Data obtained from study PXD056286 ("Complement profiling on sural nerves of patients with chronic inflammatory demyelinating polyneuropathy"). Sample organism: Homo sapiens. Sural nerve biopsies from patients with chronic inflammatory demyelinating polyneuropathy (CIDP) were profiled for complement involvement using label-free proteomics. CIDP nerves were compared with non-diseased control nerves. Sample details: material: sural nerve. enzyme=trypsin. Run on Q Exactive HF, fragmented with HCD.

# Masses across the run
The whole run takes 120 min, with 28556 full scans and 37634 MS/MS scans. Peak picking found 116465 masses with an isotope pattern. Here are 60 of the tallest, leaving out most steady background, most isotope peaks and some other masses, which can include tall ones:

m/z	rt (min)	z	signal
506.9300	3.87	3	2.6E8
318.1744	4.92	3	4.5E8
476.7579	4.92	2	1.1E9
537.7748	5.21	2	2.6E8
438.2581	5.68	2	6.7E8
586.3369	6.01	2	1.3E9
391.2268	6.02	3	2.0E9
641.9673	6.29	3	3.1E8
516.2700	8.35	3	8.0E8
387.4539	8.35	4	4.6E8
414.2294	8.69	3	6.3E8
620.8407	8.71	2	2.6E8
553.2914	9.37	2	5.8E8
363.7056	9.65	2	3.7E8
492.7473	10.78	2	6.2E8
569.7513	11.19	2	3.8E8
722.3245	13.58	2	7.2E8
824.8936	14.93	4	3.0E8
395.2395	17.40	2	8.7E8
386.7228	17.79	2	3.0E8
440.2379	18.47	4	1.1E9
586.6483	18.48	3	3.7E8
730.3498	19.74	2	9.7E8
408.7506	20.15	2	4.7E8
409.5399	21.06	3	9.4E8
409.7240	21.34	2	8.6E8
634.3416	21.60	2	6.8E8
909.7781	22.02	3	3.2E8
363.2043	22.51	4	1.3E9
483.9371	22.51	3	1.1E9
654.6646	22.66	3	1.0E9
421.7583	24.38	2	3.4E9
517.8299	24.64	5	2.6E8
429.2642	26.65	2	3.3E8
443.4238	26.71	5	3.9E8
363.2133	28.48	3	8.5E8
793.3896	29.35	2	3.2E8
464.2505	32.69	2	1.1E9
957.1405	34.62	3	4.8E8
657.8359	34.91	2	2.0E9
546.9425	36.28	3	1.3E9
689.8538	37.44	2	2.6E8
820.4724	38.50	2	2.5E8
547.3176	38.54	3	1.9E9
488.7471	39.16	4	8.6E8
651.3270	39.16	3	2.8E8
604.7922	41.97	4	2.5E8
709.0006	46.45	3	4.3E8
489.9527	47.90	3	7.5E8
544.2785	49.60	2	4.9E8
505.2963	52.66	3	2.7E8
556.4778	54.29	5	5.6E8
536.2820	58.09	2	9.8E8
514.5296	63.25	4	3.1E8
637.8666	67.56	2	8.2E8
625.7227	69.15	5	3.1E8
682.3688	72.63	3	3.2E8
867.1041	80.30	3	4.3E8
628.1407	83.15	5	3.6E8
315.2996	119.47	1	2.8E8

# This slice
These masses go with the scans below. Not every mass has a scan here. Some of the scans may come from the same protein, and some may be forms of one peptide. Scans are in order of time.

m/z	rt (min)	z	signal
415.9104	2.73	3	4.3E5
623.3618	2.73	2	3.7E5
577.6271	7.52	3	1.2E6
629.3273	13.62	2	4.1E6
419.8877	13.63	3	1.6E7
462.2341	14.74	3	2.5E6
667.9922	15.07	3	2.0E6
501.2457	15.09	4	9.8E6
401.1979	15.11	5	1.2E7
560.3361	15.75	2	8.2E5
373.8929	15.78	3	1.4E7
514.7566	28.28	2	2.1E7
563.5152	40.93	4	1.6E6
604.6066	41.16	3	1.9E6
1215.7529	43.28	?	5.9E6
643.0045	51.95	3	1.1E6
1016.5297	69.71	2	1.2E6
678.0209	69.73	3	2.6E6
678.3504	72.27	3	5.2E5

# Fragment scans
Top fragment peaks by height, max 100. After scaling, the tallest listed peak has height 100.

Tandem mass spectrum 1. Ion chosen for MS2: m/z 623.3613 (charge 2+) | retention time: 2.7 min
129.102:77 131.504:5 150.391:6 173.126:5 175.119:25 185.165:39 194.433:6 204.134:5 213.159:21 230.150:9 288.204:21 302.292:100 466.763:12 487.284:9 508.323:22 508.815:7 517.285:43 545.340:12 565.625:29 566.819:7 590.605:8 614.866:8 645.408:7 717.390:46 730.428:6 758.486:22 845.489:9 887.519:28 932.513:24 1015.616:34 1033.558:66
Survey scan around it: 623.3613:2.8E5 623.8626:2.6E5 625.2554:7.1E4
Top hit: LVTSKGDKELR (99%)
Protein: Fibrinogen alpha chain (FGA, P02671)
Ions assigned:
175.119 y1
288.204 y2
545.340 y4
717.390 y6
845.489 y7
932.513 y8
466.763 y8++
1033.558 y9
517.285 y9++
566.819 y10++
213.159 b2
185.165 a2

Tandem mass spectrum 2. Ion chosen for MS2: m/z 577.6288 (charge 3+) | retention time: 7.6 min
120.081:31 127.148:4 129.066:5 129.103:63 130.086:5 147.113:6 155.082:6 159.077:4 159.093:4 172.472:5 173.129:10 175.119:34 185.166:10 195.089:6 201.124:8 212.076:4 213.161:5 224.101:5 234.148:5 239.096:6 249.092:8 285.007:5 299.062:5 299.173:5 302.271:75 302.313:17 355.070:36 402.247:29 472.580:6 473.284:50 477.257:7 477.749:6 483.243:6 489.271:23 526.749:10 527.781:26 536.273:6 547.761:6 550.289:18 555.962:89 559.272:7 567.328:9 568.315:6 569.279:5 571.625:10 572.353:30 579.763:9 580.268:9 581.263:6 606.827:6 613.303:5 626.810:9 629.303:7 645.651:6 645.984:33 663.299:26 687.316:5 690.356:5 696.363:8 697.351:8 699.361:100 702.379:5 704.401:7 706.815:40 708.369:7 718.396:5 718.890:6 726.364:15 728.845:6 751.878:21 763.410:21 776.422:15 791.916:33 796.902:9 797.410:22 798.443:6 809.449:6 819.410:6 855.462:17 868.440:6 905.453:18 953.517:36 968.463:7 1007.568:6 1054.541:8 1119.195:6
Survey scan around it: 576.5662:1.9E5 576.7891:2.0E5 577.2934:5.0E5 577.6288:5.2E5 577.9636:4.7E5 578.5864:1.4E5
Top hit: none found

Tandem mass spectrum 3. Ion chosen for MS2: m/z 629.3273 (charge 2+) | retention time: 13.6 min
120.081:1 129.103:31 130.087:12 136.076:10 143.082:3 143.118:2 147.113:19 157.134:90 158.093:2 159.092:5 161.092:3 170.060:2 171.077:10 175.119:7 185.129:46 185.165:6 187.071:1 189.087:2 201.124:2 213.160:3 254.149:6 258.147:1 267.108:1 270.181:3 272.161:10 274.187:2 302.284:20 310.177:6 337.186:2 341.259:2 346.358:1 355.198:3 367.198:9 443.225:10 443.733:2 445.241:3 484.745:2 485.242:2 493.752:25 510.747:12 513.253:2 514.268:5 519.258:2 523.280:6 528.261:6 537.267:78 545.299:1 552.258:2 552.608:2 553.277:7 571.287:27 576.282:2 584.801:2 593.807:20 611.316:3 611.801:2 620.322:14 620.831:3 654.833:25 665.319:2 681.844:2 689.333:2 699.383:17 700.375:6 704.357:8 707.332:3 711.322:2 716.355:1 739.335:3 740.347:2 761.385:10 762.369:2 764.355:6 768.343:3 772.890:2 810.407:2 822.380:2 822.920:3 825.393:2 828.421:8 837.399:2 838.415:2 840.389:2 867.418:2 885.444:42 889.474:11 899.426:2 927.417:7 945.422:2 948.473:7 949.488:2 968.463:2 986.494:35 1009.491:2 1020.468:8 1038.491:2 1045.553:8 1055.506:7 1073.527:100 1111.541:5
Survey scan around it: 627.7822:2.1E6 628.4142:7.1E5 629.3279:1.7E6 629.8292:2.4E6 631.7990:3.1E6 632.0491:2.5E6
Top hit: ALSTGEKGFGYK (99%)
Protein: Peptidyl-prolyl cis-trans isomerase A (PPIA, P62937)
Ions assigned:
147.113 y1
310.177 y2
367.198 y3
514.268 y4
571.287 y5
699.383 y6
828.421 y7
885.444 y8
443.225 y8++
986.494 y9
493.752 y9++
1073.527 y10
537.267 y10++
593.807 y11++
185.129 b2
272.161 b3
948.473 b10
1111.541 b11
129.103 y1-H2O
130.087 y1-NH3
810.407 y7-H2O
484.745 y9-H2O++
485.242 y9-NH3++
1055.506 y10-H2O
528.261 y10-H2O++
584.801 y11-H2O++
254.149 b3-H2O
355.198 b4-H2O
157.134 a2
620.322 precursor-H2O++
161.092 int(ST-CO)
171.077 int(ST-H2O)
187.071 int(GE)
189.087 int(ST)
201.124 int(LS)
258.147 int(EK)
120.081 Imm-F
136.076 Imm-Y

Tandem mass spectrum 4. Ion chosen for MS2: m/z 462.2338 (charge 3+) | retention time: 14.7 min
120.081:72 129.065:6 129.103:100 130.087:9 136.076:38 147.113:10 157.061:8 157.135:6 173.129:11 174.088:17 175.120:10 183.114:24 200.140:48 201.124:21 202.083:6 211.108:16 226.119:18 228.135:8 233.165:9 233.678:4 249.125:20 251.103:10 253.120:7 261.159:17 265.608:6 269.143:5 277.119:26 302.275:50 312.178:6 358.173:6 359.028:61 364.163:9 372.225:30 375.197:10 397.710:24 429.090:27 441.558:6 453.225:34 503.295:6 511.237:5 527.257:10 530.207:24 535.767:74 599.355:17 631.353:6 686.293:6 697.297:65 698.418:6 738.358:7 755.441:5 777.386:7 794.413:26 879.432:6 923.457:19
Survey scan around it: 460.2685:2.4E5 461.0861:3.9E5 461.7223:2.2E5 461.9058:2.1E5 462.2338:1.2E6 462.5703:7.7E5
Top hit: NSLFEYQKNNK (99%)
Protein: Fibrinogen alpha chain (FGA, P02671)
Ions assigned:
147.113 y1
261.159 y2
375.197 y3
503.295 y4
631.353 y5
794.413 y6
397.710 y6++
923.457 y7
535.767 y8++
202.083 b2
129.103 y1-H2O
130.087 y1-NH3
358.173 y3-NH3
777.386 y6-NH3
453.225 y7-H2O++
527.257 y8-NH3++
174.088 a2
120.081 Imm-F
136.076 Imm-Y

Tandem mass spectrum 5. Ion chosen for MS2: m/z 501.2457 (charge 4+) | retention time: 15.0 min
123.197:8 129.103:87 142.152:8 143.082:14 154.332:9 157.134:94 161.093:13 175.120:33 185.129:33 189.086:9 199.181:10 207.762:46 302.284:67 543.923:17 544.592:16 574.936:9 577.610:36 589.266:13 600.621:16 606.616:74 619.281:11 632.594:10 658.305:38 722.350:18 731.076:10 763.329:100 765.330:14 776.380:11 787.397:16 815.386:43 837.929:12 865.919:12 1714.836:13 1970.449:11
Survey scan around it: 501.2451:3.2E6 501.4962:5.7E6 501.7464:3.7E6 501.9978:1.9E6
Compared with scan 3, this peptide measures about 744.31 Da heavier. Recurring here: that scan's b2. Moved by the same mass, divided by the ion's charge: that scan's y8++ to 815.386 (y14++ here), y9++ to 865.919 (y15++ here).
Top hit: ALSTGEKGFGYKGSC[Carbamidomethyl]FHR (90%)
Protein: Peptidyl-prolyl cis-trans isomerase A (PPIA, P62937)
Ions assigned:
175.120 y1
619.281 y4
763.329 y6
658.305 y11++
722.350 y12++
815.386 y14++
543.923 y14+++
865.919 y15++
577.610 y15+++
606.616 y16+++
185.129 b2
157.134 a2
161.093 int(ST-CO)
189.086 int(ST)

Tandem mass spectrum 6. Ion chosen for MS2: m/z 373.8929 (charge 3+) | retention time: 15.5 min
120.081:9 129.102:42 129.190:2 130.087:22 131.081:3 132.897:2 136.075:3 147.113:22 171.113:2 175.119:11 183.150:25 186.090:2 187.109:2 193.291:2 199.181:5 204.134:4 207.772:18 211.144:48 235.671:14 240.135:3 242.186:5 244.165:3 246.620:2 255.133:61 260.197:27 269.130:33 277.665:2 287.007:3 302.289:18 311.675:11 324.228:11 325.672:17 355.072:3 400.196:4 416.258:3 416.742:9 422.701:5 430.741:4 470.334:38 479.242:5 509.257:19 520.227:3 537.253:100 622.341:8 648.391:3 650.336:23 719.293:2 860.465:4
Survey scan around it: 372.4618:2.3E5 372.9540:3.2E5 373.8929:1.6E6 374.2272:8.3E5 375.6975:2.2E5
Top hit: DRQHLPLIK (99%)
Protein: Fibrinogen alpha chain (FGA, P02671)
Ions assigned:
147.113 y1
260.197 y2
470.334 y4
235.671 y4++
400.196 b3
537.253 b4
269.130 b4++
650.336 b5
325.672 b5++
430.741 b7++
129.102 y1-H2O
130.087 y1-NH3
242.186 y2-H2O
416.258 y7-NH3++
520.227 b4-NH3
509.257 a4
622.341 a5
183.150 int(LP-CO)
211.144 int(LP)
324.228 int(LPL)

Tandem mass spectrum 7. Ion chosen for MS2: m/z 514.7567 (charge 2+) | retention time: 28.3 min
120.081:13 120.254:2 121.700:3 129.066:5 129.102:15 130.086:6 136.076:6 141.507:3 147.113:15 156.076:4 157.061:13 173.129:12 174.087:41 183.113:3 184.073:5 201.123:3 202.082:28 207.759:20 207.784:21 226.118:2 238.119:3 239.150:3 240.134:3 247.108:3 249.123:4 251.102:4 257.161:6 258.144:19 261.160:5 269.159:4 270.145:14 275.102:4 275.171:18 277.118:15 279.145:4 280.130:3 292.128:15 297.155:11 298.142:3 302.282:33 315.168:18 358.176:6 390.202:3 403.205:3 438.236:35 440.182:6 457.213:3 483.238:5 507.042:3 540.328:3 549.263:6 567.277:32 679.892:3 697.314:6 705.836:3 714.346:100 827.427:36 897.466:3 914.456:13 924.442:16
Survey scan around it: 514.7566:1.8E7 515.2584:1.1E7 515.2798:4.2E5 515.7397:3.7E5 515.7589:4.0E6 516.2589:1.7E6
Relative to scan 4, the neutral mass is about 356.18 Da lighter. The peaks in common include that scan's b2 and y1. Shifted by that mass: that scan's y5 to 275.171 (y2 here), y6 to 438.236 (y3 here), y7 to 567.277 (y4 here).
Top hit: NSLFEYQK (99%)
Protein: Fibrinogen alpha chain (FGA, P02671)
Ions assigned:
147.113 y1
275.171 y2
438.236 y3
567.277 y4
714.346 y5
827.427 y6
914.456 y7
202.082 b2
315.168 b3
129.102 y1-H2O
130.086 y1-NH3
257.161 y2-H2O
258.144 y2-NH3
549.263 y4-H2O
697.314 y5-NH3
184.073 b2-H2O
297.155 b3-H2O
298.142 b3-NH3
174.087 a2
173.129 int(SL-CO)
183.113 int(SL-H2O)
201.123 int(SL)
249.123 int(FE-CO)
261.160 int(LF)
277.118 int(FE)
292.128 int(YQ)
390.202 int(LFE)
440.182 int(FEY)
120.081 Imm-F
136.076 Imm-Y

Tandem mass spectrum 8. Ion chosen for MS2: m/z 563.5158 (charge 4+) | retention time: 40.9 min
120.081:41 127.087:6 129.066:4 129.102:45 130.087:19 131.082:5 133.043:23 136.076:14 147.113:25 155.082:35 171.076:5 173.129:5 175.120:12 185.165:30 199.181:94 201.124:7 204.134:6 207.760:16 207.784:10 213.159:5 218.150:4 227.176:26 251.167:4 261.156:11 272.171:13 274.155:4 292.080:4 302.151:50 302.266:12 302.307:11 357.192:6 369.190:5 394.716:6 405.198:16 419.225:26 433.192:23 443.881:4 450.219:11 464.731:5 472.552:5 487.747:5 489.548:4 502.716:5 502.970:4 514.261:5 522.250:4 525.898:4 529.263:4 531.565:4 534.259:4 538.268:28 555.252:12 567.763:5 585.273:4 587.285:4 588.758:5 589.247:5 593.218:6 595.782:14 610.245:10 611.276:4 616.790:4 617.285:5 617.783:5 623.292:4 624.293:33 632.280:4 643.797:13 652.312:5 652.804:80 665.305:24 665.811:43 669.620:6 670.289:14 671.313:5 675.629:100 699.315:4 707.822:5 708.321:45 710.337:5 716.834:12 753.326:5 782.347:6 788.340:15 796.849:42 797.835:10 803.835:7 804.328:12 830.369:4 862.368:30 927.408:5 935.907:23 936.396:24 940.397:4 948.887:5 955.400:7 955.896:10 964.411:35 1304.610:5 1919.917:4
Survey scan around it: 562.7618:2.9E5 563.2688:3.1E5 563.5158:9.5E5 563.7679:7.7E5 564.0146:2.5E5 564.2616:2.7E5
Top hit: IIPGFMC[Carbamidomethyl]QGGDFTRHN[Deamidated]GTGGK (99%)
Protein: Peptidyl-prolyl cis-trans isomerase A (PPIA, P62937)
Ions assigned:
147.113 y1
204.134 y2
261.156 y3
131.082 y3++
419.225 y5
671.313 y7
464.731 y9++
538.268 y10++
595.782 y11++
624.293 y12++
1304.610 y13
652.804 y13++
716.834 y14++
796.849 y15++
531.565 y15+++
862.368 y16++
935.907 y17++
964.411 y18++
675.629 y19+++
227.176 b2
129.102 y1-H2O
130.087 y1-NH3
529.263 y10-H2O++
643.797 y13-H2O++
707.822 y14-H2O++
708.321 y14-NH3++
788.340 y15-NH3++
955.400 y18-H2O++
955.896 y18-NH3++
199.181 a2
127.087 int(PG-CO)
155.082 int(PG)
292.080 int(MC[Carbamidomethyl])
302.151 int(PGF)
433.192 int(PGFM)
593.218 int(PGFMC[Carbamidomethyl])
120.081 Imm-F
133.043 Imm-C(cam)

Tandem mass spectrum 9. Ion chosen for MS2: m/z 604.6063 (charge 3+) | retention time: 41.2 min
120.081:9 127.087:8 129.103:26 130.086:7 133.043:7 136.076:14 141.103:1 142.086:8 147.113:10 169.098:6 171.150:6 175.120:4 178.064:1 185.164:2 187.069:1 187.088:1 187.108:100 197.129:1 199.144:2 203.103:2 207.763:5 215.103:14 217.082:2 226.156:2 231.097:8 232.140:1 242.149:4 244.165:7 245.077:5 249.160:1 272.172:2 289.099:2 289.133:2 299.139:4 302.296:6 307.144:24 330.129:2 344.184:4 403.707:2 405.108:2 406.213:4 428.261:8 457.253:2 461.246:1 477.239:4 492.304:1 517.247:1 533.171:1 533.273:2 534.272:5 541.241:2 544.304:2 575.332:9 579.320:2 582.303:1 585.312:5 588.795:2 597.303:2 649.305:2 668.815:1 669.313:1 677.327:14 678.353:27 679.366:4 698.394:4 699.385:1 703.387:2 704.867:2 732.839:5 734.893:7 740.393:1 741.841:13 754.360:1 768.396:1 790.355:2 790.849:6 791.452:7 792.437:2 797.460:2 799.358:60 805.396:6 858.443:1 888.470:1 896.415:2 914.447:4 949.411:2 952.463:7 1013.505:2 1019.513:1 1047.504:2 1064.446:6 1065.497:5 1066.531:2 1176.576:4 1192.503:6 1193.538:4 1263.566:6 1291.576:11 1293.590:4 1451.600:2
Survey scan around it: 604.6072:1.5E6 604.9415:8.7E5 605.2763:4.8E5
Top hit: DVDEC[Carbamidomethyl]QLFRDQVC[Carbamidomethyl]K (99%)
Protein: Latent-transforming growth factor beta-binding protein 4 (LTBP4, Q8N2S1)
Ions assigned:
147.113 y1
307.144 y2
406.213 y3
534.272 y4
649.305 y5
805.396 y6
952.463 y7
533.273 y8++
597.303 y9++
677.327 y10++
741.841 y11++
799.358 y12++
215.103 b2
330.129 b3
129.103 y1-H2O
130.086 y1-NH3
289.133 y2-H2O
517.247 y4-NH3
1176.576 y9-NH3
588.795 y9-NH3++
668.815 y10-NH3++
732.839 y11-H2O++
790.355 y12-H2O++
790.849 y12-NH3++
187.108 a2
217.082 int(DE-CO)
242.149 int(QL)
245.077 int(DE)
289.099 int(C[Carbamidomethyl]Q)
405.108 int(DEC[Carbamidomethyl])
120.081 Imm-F
133.043 Imm-C(cam)
669.313 y10-NH3++ M+1

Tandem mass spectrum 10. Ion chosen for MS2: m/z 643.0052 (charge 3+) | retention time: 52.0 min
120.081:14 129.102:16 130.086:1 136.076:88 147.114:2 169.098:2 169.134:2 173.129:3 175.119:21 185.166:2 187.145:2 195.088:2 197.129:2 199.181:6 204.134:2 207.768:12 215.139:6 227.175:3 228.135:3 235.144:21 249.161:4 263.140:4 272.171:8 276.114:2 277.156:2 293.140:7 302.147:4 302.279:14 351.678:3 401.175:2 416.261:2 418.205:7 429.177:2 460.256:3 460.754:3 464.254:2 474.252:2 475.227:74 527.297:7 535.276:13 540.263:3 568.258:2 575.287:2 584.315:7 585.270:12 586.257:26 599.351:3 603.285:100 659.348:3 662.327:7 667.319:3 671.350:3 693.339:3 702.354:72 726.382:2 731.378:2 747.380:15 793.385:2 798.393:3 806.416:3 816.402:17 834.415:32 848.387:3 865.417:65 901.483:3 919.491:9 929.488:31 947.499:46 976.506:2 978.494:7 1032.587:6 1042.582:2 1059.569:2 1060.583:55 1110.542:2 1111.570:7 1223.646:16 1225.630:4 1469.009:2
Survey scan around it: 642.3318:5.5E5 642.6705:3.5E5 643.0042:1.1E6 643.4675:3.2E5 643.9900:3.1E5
Top hit: not identified

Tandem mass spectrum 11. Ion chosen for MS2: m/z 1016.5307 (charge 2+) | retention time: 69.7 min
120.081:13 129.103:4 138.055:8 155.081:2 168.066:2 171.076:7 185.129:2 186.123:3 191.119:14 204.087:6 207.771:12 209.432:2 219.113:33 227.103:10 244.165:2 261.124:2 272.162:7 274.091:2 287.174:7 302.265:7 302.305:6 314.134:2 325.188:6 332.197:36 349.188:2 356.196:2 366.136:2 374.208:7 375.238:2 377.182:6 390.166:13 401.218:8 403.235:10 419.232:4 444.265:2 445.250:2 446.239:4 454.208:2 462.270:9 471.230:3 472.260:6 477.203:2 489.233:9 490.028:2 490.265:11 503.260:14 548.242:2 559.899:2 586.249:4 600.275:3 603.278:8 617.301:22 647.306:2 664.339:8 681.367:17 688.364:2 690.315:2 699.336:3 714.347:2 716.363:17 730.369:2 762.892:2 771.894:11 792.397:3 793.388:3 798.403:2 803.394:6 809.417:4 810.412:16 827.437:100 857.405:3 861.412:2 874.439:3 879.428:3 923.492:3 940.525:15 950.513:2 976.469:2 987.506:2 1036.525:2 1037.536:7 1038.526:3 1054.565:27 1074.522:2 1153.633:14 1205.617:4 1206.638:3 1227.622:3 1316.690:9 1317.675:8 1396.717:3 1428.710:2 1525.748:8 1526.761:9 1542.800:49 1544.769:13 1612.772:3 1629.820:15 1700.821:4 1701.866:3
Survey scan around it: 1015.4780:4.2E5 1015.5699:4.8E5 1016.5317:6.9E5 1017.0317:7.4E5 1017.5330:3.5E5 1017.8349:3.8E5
Top hit: AFLASPEYVNLPINGNGKQ (95%)
Protein: Glutathione S-transferase P (GSTP1, P09211)
Ions assigned:
446.239 y4
503.260 y5
617.301 y6
827.437 y8
940.525 y9
1054.565 y10
1153.633 y11
1316.690 y12
1542.800 y14
771.894 y14++
1629.820 y15
219.113 b2
332.197 b3
403.235 b4
490.265 b5
716.363 b7
879.428 b8
1205.617 b11
600.275 y6-NH3
810.412 y8-NH3
923.492 y9-NH3
1037.536 y10-NH3
1428.710 y13-NH3
1525.748 y14-NH3
762.892 y14-H2O++
472.260 b5-H2O
861.412 b8-H2O
1074.522 b10-H2O
191.119 a2
375.238 a4
462.270 a5
688.364 a7
185.129 int(LA)
186.123 int(GK)
227.103 int(PE)
272.162 int(LAS)
314.134 int(SPE)
325.188 int(NLP)
377.182 int(YVN)
390.166 int(PEY)
419.232 int(FLAS)
489.233 int(PEYV)
603.278 int(PEYVN)
120.081 Imm-F
1526.761 y14-NH3 M+1

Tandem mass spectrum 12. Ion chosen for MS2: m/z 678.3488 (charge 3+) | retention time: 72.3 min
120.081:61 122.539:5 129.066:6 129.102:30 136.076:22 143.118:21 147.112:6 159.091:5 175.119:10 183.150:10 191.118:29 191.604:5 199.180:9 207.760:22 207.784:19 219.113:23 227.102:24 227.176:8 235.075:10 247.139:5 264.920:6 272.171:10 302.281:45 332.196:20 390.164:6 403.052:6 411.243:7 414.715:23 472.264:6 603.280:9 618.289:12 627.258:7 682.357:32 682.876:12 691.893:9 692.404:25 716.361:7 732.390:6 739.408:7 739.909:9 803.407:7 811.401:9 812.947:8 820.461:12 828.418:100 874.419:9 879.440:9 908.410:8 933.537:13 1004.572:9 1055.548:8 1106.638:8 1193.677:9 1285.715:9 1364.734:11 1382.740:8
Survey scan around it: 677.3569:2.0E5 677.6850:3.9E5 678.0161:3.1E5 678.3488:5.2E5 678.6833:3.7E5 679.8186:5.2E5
Relative to scan 11, the neutral mass is about 0.98 Da heavier. Shared peaks include that scan's b2, b3 and b7. Moved by the same mass: that scan's y6 to 618.289, y8 to 828.418, y10 to 1055.548.
Top hit: AFLASPEYVNLPINGN[Deamidated]GKQ (50%); AFLASPEYVNLPIN[Deamidated]GNGKQ (35%)
Protein: Glutathione S-transferase P (GSTP1, P09211)
Ions assigned for the first candidate:
618.289 y6
828.418 y8
414.715 y8++
1055.548 y10
219.113 b2
332.196 b3
716.361 b7
129.066 y1-H2O
811.401 y8-NH3
191.118 a2
390.164 int(PEY)
603.280 int(PEYVN)
120.081 Imm-F
136.076 Imm-Y

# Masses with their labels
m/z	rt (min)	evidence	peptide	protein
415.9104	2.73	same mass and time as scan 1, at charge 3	LVTSKGDKELR	FGA
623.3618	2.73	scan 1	LVTSKGDKELR	FGA
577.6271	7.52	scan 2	no label	-
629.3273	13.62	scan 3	ALSTGEKGFGYK	PPIA
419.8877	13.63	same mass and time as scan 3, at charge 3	ALSTGEKGFGYK	PPIA
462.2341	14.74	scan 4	NSLFEYQKNNK	FGA
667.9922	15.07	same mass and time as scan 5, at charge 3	ALSTGEKGFGYKGSC[Carbamidomethyl]FHR	PPIA
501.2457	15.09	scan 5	ALSTGEKGFGYKGSC[Carbamidomethyl]FHR	PPIA
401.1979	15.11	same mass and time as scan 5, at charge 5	ALSTGEKGFGYKGSC[Carbamidomethyl]FHR	PPIA
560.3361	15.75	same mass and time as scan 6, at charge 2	DRQHLPLIK	FGA
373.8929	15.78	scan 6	DRQHLPLIK	FGA
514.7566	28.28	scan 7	NSLFEYQK	FGA
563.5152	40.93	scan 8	IIPGFMC[Carbamidomethyl]QGGDFTRHN[Deamidated]GTGGK	PPIA
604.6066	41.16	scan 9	DVDEC[Carbamidomethyl]QLFRDQVC[Carbamidomethyl]K	LTBP4
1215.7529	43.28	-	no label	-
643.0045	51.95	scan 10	no label	-
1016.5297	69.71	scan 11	AFLASPEYVNLPINGNGKQ	GSTP1
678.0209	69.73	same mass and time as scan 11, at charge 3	AFLASPEYVNLPINGNGKQ	GSTP1
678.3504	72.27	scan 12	AFLASPEYVNLPINGN[Deamidated]GKQ (site uncertain)	GSTP1

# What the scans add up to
- Scans 1, 4, 6 and 7: 4 peptides of Fibrinogen alpha chain (FGA, P02671). These scans cover residues 90-100, 217-225 and 433-443 of its 866 residues.
- Scans 3, 5 and 8: 3 peptides of Peptidyl-prolyl cis-trans isomerase A (PPIA, P62937). These scans cover residues 38-76 of its 165 residues.